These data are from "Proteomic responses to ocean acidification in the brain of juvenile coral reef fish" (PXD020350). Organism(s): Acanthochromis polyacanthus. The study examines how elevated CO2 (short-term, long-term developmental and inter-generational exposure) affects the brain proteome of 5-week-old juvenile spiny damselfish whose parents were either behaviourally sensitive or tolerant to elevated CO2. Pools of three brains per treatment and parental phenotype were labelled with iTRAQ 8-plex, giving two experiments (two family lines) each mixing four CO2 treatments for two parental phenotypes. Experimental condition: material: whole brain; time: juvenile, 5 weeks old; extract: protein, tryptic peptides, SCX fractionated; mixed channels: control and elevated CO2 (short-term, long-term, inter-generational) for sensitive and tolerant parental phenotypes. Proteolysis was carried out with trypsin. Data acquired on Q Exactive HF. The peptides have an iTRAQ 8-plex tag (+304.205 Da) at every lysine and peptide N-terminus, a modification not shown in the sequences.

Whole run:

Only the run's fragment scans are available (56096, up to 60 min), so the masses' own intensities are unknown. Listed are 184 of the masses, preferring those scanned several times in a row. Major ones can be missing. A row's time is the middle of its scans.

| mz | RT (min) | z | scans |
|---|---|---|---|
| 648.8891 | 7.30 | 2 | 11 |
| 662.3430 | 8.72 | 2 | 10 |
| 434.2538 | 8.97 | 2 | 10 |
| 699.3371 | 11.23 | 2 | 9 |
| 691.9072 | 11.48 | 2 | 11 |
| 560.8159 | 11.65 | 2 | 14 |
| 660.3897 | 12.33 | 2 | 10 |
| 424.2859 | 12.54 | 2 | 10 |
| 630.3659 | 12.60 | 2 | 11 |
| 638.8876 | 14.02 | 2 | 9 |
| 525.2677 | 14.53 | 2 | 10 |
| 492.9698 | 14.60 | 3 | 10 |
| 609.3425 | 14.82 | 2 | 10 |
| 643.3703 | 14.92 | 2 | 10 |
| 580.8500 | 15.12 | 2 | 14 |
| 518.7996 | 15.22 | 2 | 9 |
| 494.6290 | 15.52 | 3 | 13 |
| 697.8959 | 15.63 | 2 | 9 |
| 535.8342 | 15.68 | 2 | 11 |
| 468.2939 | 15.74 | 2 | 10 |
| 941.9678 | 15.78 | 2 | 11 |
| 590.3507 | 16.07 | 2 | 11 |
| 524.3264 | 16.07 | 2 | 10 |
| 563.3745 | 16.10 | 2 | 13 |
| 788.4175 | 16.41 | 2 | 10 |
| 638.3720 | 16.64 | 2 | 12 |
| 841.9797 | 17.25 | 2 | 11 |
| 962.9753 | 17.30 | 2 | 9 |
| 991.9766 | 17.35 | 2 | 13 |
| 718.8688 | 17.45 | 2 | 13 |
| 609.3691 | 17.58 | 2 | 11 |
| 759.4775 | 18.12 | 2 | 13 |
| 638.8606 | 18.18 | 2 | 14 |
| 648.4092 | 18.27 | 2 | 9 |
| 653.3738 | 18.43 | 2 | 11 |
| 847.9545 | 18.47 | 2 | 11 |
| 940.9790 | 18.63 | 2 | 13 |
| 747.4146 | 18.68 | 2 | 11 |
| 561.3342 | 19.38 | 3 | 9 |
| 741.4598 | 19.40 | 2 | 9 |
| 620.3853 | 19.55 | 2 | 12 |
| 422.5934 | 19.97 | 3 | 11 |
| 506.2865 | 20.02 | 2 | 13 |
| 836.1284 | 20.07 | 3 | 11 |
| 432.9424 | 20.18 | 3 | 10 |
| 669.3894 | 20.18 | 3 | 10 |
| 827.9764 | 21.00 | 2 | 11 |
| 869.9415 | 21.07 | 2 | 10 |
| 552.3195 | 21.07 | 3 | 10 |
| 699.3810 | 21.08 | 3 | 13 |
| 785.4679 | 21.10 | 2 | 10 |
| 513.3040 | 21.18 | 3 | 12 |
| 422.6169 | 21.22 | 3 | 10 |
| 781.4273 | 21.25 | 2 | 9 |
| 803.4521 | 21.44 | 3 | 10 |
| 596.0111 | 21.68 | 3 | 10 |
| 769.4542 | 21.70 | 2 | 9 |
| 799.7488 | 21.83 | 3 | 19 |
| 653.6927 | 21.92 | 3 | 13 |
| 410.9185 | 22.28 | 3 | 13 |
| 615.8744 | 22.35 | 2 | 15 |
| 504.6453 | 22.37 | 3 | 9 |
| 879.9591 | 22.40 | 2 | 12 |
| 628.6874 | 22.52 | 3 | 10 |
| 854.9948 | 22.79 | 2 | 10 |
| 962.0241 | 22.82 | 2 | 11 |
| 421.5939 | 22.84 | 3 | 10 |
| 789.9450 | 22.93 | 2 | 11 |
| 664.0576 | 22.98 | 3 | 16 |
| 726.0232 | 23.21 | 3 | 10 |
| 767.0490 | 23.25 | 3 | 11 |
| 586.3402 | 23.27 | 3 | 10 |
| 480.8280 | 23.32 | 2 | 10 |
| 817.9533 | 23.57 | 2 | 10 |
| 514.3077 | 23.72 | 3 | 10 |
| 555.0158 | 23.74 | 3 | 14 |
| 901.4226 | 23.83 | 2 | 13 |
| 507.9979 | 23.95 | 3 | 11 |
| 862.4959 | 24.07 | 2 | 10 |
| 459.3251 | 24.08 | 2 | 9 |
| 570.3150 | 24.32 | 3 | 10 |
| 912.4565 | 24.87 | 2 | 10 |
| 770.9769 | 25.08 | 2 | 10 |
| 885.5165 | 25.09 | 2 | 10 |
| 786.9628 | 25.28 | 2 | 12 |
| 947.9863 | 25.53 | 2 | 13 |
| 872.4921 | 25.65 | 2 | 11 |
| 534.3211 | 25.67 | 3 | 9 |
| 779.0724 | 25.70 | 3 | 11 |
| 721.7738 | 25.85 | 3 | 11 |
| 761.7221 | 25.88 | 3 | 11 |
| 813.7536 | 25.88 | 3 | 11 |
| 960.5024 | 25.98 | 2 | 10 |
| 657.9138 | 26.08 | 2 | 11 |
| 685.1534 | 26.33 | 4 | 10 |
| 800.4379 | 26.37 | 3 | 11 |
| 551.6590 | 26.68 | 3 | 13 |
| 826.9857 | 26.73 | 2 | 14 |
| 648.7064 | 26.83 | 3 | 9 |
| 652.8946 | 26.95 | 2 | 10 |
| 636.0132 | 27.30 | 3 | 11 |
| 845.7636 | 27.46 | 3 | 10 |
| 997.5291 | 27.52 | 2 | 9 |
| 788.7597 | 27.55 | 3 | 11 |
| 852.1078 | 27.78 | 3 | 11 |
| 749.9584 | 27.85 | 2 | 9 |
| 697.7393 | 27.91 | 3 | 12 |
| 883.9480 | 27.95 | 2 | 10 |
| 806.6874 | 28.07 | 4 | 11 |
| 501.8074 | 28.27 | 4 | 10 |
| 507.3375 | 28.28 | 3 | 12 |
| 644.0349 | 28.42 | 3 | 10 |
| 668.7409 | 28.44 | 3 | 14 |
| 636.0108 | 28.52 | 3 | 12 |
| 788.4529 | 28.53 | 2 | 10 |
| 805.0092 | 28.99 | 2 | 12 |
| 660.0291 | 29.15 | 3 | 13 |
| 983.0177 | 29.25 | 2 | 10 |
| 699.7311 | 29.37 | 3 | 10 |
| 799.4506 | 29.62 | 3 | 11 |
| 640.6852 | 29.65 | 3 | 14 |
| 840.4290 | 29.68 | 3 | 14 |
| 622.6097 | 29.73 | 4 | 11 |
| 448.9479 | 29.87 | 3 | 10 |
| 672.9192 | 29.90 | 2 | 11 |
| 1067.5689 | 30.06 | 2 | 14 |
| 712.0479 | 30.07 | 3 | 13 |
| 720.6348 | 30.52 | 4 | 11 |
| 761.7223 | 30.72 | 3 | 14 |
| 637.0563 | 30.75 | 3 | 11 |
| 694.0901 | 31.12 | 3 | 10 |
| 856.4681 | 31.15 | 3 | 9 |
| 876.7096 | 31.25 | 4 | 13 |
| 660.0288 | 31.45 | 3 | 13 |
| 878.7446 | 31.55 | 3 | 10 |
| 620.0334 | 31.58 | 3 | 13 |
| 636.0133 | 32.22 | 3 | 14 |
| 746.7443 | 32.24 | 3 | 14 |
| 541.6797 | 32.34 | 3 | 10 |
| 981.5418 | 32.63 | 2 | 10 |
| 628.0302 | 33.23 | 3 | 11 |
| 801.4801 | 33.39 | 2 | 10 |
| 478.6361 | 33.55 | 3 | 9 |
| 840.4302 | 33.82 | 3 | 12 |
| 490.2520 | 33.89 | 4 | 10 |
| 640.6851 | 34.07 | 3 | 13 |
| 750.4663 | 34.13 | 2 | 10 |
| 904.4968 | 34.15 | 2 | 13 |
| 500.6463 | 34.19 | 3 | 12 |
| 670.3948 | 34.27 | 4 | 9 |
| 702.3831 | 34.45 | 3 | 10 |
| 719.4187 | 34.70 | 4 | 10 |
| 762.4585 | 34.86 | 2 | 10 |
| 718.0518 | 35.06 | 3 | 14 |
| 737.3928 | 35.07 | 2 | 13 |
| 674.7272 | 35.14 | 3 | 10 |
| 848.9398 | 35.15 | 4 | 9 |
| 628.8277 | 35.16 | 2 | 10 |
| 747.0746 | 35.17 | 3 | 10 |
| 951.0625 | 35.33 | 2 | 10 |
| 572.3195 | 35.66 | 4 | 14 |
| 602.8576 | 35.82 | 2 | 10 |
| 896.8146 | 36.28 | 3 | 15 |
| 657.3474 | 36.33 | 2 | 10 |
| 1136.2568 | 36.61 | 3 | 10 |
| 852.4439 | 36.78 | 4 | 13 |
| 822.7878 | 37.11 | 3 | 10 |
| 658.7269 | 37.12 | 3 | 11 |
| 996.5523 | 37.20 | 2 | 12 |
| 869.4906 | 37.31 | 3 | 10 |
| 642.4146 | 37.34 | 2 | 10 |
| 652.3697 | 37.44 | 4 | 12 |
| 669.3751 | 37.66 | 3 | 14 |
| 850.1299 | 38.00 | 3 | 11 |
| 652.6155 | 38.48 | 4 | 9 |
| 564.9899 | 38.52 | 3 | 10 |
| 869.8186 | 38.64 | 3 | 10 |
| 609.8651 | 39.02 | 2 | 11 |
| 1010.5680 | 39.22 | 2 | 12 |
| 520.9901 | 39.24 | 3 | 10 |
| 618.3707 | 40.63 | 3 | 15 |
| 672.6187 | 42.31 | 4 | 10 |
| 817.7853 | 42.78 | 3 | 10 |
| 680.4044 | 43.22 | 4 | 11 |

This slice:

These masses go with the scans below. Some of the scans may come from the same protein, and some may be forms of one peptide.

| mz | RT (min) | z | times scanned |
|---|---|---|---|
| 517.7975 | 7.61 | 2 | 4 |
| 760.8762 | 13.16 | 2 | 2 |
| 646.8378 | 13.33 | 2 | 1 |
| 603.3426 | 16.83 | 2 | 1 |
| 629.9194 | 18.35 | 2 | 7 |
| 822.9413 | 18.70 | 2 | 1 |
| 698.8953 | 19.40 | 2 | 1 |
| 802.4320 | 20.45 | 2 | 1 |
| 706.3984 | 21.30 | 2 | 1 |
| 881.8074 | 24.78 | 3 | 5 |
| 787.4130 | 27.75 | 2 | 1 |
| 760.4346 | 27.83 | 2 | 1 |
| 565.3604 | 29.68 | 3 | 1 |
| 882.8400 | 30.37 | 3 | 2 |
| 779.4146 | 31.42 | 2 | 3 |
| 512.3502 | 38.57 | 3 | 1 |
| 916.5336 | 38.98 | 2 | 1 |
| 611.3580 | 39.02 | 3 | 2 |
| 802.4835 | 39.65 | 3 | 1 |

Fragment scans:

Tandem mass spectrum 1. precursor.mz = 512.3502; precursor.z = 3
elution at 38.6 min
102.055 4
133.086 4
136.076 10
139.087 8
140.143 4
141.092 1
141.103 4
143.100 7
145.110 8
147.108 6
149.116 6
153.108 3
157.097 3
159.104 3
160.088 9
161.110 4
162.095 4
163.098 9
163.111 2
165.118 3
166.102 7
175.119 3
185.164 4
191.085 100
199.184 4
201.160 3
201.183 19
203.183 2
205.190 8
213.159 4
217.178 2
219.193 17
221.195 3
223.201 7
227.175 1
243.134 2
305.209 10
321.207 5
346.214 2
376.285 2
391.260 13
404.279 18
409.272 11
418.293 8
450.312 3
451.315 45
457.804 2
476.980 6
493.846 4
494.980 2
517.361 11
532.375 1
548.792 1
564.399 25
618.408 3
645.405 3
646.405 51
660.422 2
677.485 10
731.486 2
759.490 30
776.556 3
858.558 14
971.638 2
Interpreted peaks: immonium E (102.055), cleaved tag (305.209), a1 (376.285), b1 (404.279), y1 (451.315), b2 (517.361), y2 (564.399), a3 (618.408), b3 (646.405), y3 (677.485), b4 (759.490), y4 (776.556), b5 (858.558), b6 (971.638)
Sequence: VLEIVLLK (very high, 99%)
Protein: RNA binding motif protein 12Bb (A0A3Q1GDC6)

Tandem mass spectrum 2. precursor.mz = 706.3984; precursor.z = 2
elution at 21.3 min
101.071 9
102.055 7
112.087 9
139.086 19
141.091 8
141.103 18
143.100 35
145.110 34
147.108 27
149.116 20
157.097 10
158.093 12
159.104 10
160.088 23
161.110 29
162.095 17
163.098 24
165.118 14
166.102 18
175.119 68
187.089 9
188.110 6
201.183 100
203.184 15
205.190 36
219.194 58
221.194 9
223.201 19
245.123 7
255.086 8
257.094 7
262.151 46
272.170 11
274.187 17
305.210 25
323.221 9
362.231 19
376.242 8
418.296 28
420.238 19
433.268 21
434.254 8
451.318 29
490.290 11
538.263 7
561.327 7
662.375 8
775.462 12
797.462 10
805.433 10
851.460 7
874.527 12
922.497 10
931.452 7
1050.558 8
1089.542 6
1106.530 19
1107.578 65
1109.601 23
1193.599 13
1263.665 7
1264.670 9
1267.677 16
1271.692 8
Interpreted peaks: immonium Q (101.071), immonium E (102.055), immonium R-NH3 (112.087), y1-NH3 (158.093), y1 (175.119), y2-NH3 (245.123), y2 (262.151), cleaved tag (305.210), b1 (362.231), b2 (490.290), y4 (538.263), b3 (561.327), b4 (662.375), b5 (775.462), y7 (851.460), b6 (874.527), y8 (922.497), y9 (1050.558)
Sequence: GQATLVFESR (very high, 99%)
Protein: RNA binding motif protein 12Bb (A0A3Q1GDC6)

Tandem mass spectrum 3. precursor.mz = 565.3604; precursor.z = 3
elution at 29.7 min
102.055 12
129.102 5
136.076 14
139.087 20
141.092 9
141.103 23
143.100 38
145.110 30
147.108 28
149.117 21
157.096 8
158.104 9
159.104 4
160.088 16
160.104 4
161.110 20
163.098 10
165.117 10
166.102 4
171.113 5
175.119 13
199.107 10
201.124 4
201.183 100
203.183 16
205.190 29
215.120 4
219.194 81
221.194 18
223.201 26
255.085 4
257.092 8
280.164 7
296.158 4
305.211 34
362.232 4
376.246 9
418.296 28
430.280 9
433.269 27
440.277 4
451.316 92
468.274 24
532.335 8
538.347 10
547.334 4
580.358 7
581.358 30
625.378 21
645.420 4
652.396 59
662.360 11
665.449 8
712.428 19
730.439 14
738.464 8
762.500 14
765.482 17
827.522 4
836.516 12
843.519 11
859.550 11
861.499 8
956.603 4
Interpreted peaks: cleaved tag (305.211), b1 (362.232), b2 (433.269), y1 (451.316), y2 (538.347), y3 (625.378), b5-H2O (712.428), b5 (730.439), y4 (738.464), b6 (843.519), b7 (956.603)
Sequence: GAPVTLLLSSK (very high, 98%)
Protein: RNA binding motif protein 12Bb (A0A3Q1GDC6)

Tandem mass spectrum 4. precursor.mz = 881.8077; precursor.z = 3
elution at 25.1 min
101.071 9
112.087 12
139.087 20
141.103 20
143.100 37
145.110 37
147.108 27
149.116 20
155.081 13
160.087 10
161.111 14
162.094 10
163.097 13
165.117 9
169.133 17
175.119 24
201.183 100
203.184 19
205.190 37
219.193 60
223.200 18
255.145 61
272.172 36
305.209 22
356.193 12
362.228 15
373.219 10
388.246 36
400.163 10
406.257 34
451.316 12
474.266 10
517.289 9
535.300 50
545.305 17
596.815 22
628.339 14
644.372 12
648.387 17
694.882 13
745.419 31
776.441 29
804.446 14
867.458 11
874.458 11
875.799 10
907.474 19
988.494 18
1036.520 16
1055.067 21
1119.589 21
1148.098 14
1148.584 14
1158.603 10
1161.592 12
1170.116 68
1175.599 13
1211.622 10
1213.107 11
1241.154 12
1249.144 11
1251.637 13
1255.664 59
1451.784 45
Interpreted peaks: immonium Q (101.071), immonium R-NH3 (112.087), int(PG) (155.081), y1 (175.119), y2-NH3 (255.145), y2 (272.172), y3-NH3 (356.193), y3 (373.219), b1 (406.257), y4 (474.266), b2-H2O (517.289), b2 (535.300), y5 (545.305), b7^2 (596.815), y12^2 (628.339), y6 (644.372), b3 (648.387), b9^2 (694.882), y7 (745.419), b4 (776.441), y15^2 (804.446), y8 (874.458), prec-H2O^3 (875.799), b5 (907.474), y9 (988.494), b6 (1036.520), y19^2 (1055.067), y20^2 (1119.589), y11 (1158.603), b7-NH3 (1175.599), y12 (1255.664), y14 (1451.784)
Sequence: TELQMERPVPGLNETVATTPR (very high, 99%)
Protein: Protein NDRG3-like (A0A3Q1FYS2)

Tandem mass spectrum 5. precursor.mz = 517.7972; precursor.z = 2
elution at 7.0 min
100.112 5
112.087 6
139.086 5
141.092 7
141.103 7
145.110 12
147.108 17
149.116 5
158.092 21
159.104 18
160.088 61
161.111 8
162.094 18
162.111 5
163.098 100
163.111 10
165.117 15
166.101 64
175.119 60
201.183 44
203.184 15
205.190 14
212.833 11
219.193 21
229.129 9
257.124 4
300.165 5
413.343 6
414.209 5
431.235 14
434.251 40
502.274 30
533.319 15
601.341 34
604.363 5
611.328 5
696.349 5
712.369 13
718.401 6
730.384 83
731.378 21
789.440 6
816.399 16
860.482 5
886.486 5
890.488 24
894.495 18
Interpreted peaks: immonium R-NH3 (112.087), y1-NH3 (158.092), y1 (175.119), y2-NH3 (229.129), int(AGGA) (257.124), y3-NH3 (300.165), y5-NH3 (414.209), y5 (431.235), b1 (434.251), y6 (502.274), b2 (533.319), y7 (601.341), b3 (604.363), b5 (718.401), b6 (789.440), b7 (860.482)
Sequence: EVAGGAAR (very high, 99%)
Protein: C-terminal binding protein 1 (A0A3Q1GDZ0)

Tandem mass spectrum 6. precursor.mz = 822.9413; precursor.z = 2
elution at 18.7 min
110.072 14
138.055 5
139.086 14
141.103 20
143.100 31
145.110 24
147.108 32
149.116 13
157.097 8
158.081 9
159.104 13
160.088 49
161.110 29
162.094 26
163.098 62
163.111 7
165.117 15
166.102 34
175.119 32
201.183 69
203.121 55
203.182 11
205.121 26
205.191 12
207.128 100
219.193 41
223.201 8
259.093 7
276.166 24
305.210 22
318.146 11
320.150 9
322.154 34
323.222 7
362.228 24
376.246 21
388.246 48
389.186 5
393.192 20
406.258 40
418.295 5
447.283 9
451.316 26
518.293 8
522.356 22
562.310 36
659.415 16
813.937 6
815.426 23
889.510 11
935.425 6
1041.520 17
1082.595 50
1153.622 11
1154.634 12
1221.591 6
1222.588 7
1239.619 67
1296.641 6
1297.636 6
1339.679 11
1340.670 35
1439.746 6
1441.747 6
Interpreted peaks: y1 (175.119), y2 (276.166), cleaved tag (305.210), b1 (406.258), y4 (518.293), prec-H2O^2 (813.937), y7 (815.426), y9 (1041.520), y11-NH3 (1222.588), y11 (1239.619)
Sequence: TPTPEPAELETR (very high, 99%)
Protein: Nuclear receptor-binding protein (A0A3Q1F3X3)

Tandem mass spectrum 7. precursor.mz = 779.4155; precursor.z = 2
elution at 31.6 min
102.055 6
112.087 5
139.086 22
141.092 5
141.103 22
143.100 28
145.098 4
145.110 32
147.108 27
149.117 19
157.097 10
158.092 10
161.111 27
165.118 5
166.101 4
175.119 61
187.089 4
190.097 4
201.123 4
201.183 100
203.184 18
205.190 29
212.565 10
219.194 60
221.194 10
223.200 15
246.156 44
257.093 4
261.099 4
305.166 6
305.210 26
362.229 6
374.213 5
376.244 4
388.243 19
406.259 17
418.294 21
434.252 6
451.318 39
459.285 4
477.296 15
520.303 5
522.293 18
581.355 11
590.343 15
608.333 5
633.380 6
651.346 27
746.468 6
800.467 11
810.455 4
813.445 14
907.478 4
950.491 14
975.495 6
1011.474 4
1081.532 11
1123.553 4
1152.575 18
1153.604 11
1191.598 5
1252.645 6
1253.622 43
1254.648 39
Interpreted peaks: immonium E (102.055), immonium R-NH3 (112.087), y1-NH3 (158.092), y1 (175.119), y2-NH3 (305.166), cleaved tag (305.210), b1 (406.259), b2-H2O (459.285), b2 (477.296), y4 (522.293), b3 (608.333), y5 (651.346), b6 (907.478), y8 (950.491), y9 (1081.532), b8 (1123.553), y10 (1152.575)
Sequence: TAMALDESLFR (very high, 99%)
Protein: Poly(A) binding protein, nuclear 1 (A0A3Q1GKP2)

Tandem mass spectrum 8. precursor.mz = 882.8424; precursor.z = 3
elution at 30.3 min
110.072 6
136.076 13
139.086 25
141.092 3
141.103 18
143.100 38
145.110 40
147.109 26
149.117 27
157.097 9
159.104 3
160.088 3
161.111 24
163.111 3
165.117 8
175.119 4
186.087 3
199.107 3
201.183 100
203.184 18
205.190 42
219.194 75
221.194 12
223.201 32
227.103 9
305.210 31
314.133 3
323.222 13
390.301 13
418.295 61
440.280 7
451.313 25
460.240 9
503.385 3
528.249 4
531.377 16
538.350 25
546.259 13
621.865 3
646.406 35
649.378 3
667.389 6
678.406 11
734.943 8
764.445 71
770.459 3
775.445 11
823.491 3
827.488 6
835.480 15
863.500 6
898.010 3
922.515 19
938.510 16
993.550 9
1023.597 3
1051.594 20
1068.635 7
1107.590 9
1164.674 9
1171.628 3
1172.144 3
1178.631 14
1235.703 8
Interpreted peaks: no ion series assigned
Sequence: unassigned

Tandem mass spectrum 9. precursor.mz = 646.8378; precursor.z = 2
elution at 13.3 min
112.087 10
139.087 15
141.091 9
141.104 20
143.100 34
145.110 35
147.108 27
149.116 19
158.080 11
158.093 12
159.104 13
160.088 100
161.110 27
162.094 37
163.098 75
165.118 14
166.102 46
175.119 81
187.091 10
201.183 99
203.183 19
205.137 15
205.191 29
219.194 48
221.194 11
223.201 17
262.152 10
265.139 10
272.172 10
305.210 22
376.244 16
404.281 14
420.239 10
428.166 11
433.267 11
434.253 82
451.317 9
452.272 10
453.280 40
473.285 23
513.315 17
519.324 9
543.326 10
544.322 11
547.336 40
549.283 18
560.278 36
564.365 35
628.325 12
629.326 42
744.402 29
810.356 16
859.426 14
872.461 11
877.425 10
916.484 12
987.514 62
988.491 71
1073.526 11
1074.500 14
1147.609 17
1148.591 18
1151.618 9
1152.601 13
Interpreted peaks: immonium R-NH3 (112.087), y1-NH3 (158.093), y1 (175.119), cleaved tag (305.210), b1 (434.253), y4 (473.285), b2 (549.283), y7 (744.402), y8 (859.426), b6 (877.425)
Sequence: EDAAEGLQR (very high, 99%)
Protein: RNA binding motif protein 12Bb (A0A3Q1GDC6)

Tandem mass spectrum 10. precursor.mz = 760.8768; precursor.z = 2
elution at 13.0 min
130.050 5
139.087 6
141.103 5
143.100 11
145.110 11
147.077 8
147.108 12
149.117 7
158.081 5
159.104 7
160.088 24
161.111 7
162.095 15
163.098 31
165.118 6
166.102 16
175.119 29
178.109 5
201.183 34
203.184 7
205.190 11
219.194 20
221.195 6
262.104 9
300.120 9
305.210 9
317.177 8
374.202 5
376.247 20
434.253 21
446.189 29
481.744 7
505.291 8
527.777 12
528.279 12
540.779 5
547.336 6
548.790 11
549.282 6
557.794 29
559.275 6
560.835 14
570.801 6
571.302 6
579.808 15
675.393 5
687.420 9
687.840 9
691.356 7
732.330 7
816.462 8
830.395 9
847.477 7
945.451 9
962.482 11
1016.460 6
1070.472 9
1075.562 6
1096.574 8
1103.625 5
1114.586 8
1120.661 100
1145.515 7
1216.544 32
Interpreted peaks: y1-NH3 (130.050), y1 (147.077), y2 (262.104), cleaved tag (305.210), b1 (376.247), y4 (446.189), b6^2 (481.744), b2 (505.291), y5 (559.275), b10^2 (687.840), b4 (691.356), y7 (830.395), b6-NH3 (945.451), b6 (962.482), y9 (1016.460), b7 (1075.562), y10 (1145.515)
Sequence: AEADRDIPSDQ (very high, 99%)
Protein: C-terminal binding protein 1 (A0A3Q1GDZ0)

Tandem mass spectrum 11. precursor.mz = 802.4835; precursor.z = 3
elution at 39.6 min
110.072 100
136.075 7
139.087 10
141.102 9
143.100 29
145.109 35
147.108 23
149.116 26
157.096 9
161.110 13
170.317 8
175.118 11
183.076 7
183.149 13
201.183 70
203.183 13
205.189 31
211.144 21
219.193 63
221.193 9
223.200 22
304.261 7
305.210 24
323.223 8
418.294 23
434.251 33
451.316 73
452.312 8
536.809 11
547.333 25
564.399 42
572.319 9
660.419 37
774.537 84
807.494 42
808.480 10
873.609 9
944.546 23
Interpreted peaks: immonium H (110.072), int(PL-CO) (183.149), int(PL) (211.144), cleaved tag (305.210), b1 (434.251), y1 (451.316), b6^2 (536.809), b2 (547.333), y2 (564.399), b7^2 (572.319), b3 (660.419), y4 (774.537), b4 (807.494), y5 (873.609), b5 (944.546)
Sequence: ELLFHQALFEVPLLK (very high, 99%)
Protein: Nuclear receptor-binding protein (A0A3Q1F3X3)

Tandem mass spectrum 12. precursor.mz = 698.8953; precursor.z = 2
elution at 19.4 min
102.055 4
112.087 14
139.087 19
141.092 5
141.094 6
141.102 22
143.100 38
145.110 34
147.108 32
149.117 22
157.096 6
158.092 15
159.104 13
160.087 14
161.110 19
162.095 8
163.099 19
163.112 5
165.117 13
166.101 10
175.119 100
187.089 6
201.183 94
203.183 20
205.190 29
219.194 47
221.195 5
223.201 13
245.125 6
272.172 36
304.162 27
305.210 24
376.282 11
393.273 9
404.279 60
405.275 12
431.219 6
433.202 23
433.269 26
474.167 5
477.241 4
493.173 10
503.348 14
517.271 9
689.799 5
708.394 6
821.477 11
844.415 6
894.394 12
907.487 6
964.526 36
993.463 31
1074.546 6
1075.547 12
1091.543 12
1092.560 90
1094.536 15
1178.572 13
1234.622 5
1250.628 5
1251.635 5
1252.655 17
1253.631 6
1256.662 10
Interpreted peaks: immonium R-NH3 (112.087), y1-NH3 (158.092), y1 (175.119), y2-NH3 (245.125), cleaved tag (305.210), a1 (405.275), b1 (433.269), y4 (477.241), b4 (708.394), b5 (821.477), y8 (907.487), y9 (964.526)
Sequence: QGAFLVNTSR (very high, 99%)
Protein: C-terminal binding protein 1 (A0A3Q1GDZ0)

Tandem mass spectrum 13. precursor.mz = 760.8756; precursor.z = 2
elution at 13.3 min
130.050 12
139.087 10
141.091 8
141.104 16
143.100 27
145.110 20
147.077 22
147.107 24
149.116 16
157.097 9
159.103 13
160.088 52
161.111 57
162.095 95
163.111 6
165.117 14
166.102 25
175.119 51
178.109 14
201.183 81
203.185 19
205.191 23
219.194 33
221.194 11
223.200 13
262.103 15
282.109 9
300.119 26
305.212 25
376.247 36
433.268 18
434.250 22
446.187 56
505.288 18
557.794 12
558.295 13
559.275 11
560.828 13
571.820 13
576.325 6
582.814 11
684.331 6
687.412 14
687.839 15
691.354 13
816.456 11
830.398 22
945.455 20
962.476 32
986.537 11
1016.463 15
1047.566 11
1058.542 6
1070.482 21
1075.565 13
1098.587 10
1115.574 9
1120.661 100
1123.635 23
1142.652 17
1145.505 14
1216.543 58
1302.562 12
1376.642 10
The same precursor as scan 10 and at about the same time. The peaks in common include that scan's b10^2, y1, y2, y4, y5, y7, y9 and y10.
Interpreted peaks: y1-NH3 (130.050), y1 (147.077), y2 (262.103), int(PSD-H2O) (282.109), int(PSD) (300.119), cleaved tag (305.212), b1 (376.247), y4 (446.187), b2 (505.288), y5 (559.275), b3 (576.325), b10^2 (687.839), b4 (691.354), y7 (830.398), b6-NH3 (945.455), b6 (962.476), y9 (1016.463), a7 (1047.566), b7-NH3 (1058.542), b7 (1075.565), y10 (1145.505)
Sequence: AEADRDIPSDQ (very high, 99%)
Protein: C-terminal binding protein 1 (A0A3Q1GDZ0)

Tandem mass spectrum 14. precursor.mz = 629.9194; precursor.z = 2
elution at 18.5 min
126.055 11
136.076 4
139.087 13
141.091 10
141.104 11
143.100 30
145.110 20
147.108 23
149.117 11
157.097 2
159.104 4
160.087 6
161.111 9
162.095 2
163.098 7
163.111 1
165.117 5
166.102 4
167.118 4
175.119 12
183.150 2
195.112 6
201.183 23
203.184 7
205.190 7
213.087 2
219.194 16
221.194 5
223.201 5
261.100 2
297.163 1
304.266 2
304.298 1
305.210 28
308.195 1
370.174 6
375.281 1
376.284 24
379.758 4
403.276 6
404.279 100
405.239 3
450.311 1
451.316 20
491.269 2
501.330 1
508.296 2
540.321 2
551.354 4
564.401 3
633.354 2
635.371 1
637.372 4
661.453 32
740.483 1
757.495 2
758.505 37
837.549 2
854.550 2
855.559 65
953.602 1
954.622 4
Interpreted peaks: no ion series assigned
Sequence: unidentified

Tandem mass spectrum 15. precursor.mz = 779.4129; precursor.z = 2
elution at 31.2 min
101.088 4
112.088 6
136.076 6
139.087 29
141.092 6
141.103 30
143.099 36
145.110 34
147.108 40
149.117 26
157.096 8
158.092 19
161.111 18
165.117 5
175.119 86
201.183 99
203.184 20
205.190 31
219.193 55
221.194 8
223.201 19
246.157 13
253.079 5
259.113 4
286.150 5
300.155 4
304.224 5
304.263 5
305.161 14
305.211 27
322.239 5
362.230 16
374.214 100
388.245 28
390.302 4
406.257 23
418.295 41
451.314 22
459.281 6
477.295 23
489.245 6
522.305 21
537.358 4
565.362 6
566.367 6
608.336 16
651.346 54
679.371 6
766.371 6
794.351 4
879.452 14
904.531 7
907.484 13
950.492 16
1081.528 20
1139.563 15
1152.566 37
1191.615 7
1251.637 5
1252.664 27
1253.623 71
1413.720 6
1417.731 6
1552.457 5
Same precursor as scan 7 and at about the same time. The peaks in common include scan 7's b3, b6, y1, y4, y5, y8, y9 and y10.
Interpreted peaks: immonium R-NH3 (112.088), y1-NH3 (158.092), y1 (175.119), int(ALD) (300.155), y2-NH3 (305.161), cleaved tag (305.211), b1 (406.257), b2-H2O (459.281), b2 (477.295), y4 (522.305), b3 (608.336), y5 (651.346), b4 (679.371), y6 (766.371), y7 (879.452), b6 (907.484), y8 (950.492), y9 (1081.528), y10 (1152.566)
Sequence: TAMALDESLFR (very high, 99%)
Protein: Poly(A) binding protein, nuclear 1 (A0A3Q1GKP2)

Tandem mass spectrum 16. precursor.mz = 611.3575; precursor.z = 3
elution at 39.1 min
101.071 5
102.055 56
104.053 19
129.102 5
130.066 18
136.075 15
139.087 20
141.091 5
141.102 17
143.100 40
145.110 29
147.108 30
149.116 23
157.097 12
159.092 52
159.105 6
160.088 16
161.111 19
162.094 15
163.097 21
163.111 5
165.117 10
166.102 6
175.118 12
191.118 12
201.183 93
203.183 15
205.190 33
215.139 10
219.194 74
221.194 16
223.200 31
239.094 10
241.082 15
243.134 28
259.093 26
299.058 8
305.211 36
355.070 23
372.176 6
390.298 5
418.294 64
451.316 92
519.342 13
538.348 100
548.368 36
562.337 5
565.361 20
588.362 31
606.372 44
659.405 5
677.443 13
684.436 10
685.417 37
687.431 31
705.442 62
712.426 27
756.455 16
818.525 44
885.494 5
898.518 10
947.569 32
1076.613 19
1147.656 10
Interpreted peaks: immonium E (102.055), cleaved tag (305.211), int(LEE) (372.176), a1 (390.298), b1 (418.294), y1 (451.316), b2 (519.342), y2 (538.348), b3-H2O (588.362), b3 (606.372), a4 (677.443), y3 (685.417), b4-H2O (687.431), b4 (705.442), y4 (756.455), b5 (818.525), y5 (885.494), b6 (947.569), b7 (1076.613), b8 (1147.656)
Sequence: LTSVLEEAFSK (very high, 99%)
Protein: Nuclear receptor-binding protein (A0A3Q1F3X3)

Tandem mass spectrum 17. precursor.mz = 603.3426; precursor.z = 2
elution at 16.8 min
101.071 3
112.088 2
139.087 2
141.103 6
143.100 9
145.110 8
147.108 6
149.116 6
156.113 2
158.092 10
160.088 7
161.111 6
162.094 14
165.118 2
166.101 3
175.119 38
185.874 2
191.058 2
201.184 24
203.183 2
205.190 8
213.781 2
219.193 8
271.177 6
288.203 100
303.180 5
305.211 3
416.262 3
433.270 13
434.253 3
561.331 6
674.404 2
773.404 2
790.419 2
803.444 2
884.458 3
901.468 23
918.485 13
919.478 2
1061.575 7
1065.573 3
Interpreted peaks: immonium Q (101.071), immonium R-NH3 (112.088), y1-NH3 (158.092), y1 (175.119), y2-NH3 (271.177), y2 (288.203), cleaved tag (305.211), b1 (433.270), b2 (561.331), b3 (674.404), y6 (773.404), b4 (803.444), b5-NH3 (901.468), b5 (918.485)
Sequence: QQLEDLR (moderate, 80%); something else (very low, 20%)
Protein: RUN and FYVE domain containing 3 (A0A3Q1HGZ9), if the peptide is right

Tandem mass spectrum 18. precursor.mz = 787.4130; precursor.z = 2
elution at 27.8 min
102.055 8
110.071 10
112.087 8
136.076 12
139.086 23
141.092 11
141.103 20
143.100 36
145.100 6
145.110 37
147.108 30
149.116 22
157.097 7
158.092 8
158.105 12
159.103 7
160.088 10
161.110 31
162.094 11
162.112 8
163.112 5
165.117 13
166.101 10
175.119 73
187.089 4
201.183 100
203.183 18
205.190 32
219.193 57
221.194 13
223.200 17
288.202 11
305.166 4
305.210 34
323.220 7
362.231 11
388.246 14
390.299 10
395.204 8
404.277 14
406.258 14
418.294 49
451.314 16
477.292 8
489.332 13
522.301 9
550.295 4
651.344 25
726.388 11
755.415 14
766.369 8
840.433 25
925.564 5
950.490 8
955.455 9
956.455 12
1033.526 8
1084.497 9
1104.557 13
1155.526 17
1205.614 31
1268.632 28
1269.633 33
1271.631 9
Against scan 7, the neutral mass is about 16.00 Da heavier. The peaks in common include scan 7's b1, b2, y1, y4, y5 and y8.
Interpreted peaks: immonium E (102.055), immonium R-NH3 (112.087), y1-NH3 (158.092), y1 (175.119), cleaved tag (305.210), b1 (406.258), b2 (477.292), y4 (522.301), y5 (651.344), prec-CH4SO^2 (755.415), y6 (766.369), y8 (950.490), y9-CH4SO (1033.526), y10-CH4SO (1104.557)
Sequence: TAM[+15.9949]ALDESLFR (high, 90%)
Protein: Poly(A) binding protein, nuclear 1 (A0A3Q1GKP2)

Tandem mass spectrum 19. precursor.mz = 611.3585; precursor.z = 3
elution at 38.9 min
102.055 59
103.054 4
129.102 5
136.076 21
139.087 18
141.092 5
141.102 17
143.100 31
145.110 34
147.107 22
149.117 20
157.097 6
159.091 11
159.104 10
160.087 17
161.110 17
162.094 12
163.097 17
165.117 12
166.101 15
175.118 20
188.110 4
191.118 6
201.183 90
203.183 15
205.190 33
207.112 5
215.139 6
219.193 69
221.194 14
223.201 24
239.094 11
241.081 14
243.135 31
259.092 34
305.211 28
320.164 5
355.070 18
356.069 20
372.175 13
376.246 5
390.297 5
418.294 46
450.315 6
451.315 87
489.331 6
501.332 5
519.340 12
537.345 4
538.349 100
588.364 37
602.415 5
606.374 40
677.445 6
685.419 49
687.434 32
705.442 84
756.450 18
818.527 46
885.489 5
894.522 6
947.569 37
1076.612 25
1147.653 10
The same precursor as scan 16 and at about the same time. Shared peaks include scan 16's b6, b7, b8, y1, y2, y3, y4 and y5.
Interpreted peaks: immonium E (102.055), int(LE-CO) (215.139), int(EE-H2O) (241.081), int(LE) (243.135), int(EE) (259.092), cleaved tag (305.211), int(LEE) (372.175), a1 (390.297), b1 (418.294), y1 (451.315), b2-H2O (501.332), b2 (519.340), y2 (538.349), b3-H2O (588.364), b3 (606.374), a4 (677.445), y3 (685.419), b4-H2O (687.434), b4 (705.442), y4 (756.450), b5 (818.527), y5 (885.489), b6 (947.569), b7 (1076.612), b8 (1147.653)
Sequence: LTSVLEEAFSK (very high, 99%)
Protein: Nuclear receptor-binding protein (A0A3Q1F3X3)

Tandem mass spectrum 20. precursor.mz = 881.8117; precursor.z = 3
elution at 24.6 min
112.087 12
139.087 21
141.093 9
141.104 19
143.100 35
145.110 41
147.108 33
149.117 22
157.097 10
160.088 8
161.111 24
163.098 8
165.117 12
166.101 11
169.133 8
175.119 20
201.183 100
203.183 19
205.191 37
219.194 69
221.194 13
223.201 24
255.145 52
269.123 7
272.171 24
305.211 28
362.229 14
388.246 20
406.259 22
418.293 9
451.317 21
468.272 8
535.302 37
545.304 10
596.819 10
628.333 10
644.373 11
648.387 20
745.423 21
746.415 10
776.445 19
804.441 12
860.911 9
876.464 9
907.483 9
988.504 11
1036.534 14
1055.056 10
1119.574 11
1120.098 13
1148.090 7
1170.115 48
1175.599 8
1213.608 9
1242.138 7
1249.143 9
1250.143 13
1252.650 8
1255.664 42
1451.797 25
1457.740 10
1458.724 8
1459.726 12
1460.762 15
Same precursor as scan 4 and at about the same time. The peaks in common include scan 4's y7, y9, y12, y12^2, y14, y15^2, y19^2 and y20^2.
Interpreted peaks: immonium R-NH3 (112.087), y1 (175.119), y2-NH3 (255.145), y2 (272.171), cleaved tag (305.211), b1 (406.259), b2 (535.302), y5 (545.304), b7^2 (596.819), y12^2 (628.333), y6 (644.373), b3 (648.387), y7 (745.423), b4 (776.445), y15^2 (804.441), b13-H2O^2 (876.464), b5 (907.483), y9 (988.504), b6 (1036.534), y19^2 (1055.056), y20^2 (1119.574), b7-NH3 (1175.599), y12 (1255.664), y14 (1451.797)
Sequence: TELQMERPVPGLNETVATTPR (high, 90%)
Protein: Protein NDRG3-like (A0A3Q1FYS2)

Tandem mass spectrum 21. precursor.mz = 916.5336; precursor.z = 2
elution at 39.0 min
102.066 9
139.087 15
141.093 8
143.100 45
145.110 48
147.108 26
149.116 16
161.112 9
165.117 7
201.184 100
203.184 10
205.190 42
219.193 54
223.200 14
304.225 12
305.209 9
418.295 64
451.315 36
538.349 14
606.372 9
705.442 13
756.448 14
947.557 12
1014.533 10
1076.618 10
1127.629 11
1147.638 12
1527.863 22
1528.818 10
The same neutral mass as scan 19, in a different charge state and at about the same time. Shared peaks include that scan's b3, b4, b6, b7, b8, y1, y2 and y4.
Interpreted peaks: cleaved tag (305.209), b1 (418.295), y1 (451.315), y2 (538.349), b3 (606.372), b4 (705.442), y4 (756.448), b6 (947.557), y6 (1014.533), b7 (1076.618), y7 (1127.629), b8 (1147.638)
Sequence: LTSVLEEAFSK (very high, 99%)
Protein: Nuclear receptor-binding protein (A0A3Q1F3X3)

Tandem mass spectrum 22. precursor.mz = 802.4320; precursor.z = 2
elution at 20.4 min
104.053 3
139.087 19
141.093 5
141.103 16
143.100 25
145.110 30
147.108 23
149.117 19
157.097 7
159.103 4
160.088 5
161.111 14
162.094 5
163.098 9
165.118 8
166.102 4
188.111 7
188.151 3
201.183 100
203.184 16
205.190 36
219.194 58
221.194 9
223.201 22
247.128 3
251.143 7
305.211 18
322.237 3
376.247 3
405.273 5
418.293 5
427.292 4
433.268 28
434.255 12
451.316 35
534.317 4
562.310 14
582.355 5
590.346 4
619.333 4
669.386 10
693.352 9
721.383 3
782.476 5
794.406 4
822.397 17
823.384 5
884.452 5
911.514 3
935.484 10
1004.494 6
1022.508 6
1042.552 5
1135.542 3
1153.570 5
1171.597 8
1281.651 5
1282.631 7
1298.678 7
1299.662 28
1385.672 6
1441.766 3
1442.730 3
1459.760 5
Interpreted peaks: immonium M (104.053), cleaved tag (305.211), a1 (405.273), b1 (433.268), y1 (451.316), a2 (534.317), b2 (562.310), y2 (582.355), y3 (669.386), b3 (693.352), y4 (782.476), b4 (822.397), y5 (911.514), b5 (935.484), b6-H2O (1004.494), b6 (1022.508), y6 (1042.552), b7-H2O (1135.542), y7 (1171.597)
Sequence: QEMELSMK (very high, 99%)
Protein: RUN and FYVE domain containing 3 (A0A3Q1HGZ9)

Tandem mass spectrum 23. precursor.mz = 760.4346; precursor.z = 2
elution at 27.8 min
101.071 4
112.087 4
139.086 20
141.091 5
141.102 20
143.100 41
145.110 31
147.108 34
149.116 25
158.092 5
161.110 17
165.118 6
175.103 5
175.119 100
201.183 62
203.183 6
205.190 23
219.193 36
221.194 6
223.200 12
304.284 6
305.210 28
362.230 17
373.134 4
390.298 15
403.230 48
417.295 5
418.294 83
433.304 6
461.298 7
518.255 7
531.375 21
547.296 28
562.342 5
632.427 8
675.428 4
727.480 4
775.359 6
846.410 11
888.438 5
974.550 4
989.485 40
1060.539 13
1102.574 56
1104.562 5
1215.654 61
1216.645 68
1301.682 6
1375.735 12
Interpreted peaks: immonium Q (101.071), immonium R-NH3 (112.087), y1-NH3 (158.092), y1 (175.119), cleaved tag (305.210), int(QED) (373.134), a1 (390.298), y3 (403.230), b1 (418.294), y4 (518.255), b2 (531.375), b3 (632.427), y6 (775.359), y7 (888.438), y8 (989.485), y9 (1102.574)
Sequence: IITLQEDVER (very high, 99%)
Protein: RUN and FYVE domain containing 3 (A0A3Q1HGZ9)

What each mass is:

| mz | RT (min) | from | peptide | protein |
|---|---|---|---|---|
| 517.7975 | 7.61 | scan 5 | EVAGGAAR | C-terminal binding protein 1 (A0A3Q1GDZ0) |
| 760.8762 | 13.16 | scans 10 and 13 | AEADRDIPSDQ | C-terminal binding protein 1 (A0A3Q1GDZ0) |
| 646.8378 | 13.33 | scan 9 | EDAAEGLQR | RNA binding motif protein 12Bb (A0A3Q1GDC6) |
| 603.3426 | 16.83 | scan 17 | QQLEDLR (uncertain) | RUN and FYVE domain containing 3 (A0A3Q1HGZ9), if the peptide is right |
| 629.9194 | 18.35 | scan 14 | unknown | - |
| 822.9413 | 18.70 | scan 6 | TPTPEPAELETR | Nuclear receptor-binding protein (A0A3Q1F3X3) |
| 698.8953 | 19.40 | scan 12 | QGAFLVNTSR | C-terminal binding protein 1 (A0A3Q1GDZ0) |
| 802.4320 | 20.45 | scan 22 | QEMELSMK | RUN and FYVE domain containing 3 (A0A3Q1HGZ9) |
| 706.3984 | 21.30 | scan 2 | GQATLVFESR | RNA binding motif protein 12Bb (A0A3Q1GDC6) |
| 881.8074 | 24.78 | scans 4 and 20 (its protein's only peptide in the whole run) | TELQMERPVPGLNETVATTPR | Protein NDRG3-like (A0A3Q1FYS2) (rests on one peptide) |
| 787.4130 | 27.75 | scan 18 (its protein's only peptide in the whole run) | TAM[+15.9949]ALDESLFR | Poly(A) binding protein, nuclear 1 (A0A3Q1GKP2) (rests on one peptide) |
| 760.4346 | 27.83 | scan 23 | IITLQEDVER | RUN and FYVE domain containing 3 (A0A3Q1HGZ9) |
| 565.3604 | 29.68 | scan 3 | GAPVTLLLSSK | RNA binding motif protein 12Bb (A0A3Q1GDC6) |
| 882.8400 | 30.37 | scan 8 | unknown | - |
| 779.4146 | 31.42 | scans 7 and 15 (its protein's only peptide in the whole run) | TAMALDESLFR | Poly(A) binding protein, nuclear 1 (A0A3Q1GKP2) (rests on one peptide) |
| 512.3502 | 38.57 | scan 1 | VLEIVLLK | RNA binding motif protein 12Bb (A0A3Q1GDC6) |
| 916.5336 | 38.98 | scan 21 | LTSVLEEAFSK | Nuclear receptor-binding protein (A0A3Q1F3X3) |
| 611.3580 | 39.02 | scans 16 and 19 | LTSVLEEAFSK | Nuclear receptor-binding protein (A0A3Q1F3X3) |
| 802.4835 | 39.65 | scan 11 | ELLFHQALFEVPLLK | Nuclear receptor-binding protein (A0A3Q1F3X3) |

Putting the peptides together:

- Scans 1, 2, 3 and 9: 4 peptides of RNA binding motif protein 12Bb (A0A3Q1GDC6). These scans cover residues 66-76, 164-171, 189-197 and 599-608 of its 633 residues.
- Scans 5, 10, 12 and 13: 3 peptides of C-terminal binding protein 1 (A0A3Q1GDZ0). These scans cover residues 171-178, 264-273 and 437-447 of its 447 residues.
- Scans 6, 11, 16, 19 and 21: 3 peptides of Nuclear receptor-binding protein (A0A3Q1F3X3). These scans cover residues 327-341, 433-444 and 509-519 of its 534 residues.
- Scans 22 and 23: 2 peptides of RUN and FYVE domain containing 3 (A0A3Q1HGZ9). These scans cover residues 333-342 and 397-404 of its 665 residues. Scan 17 may belong here too.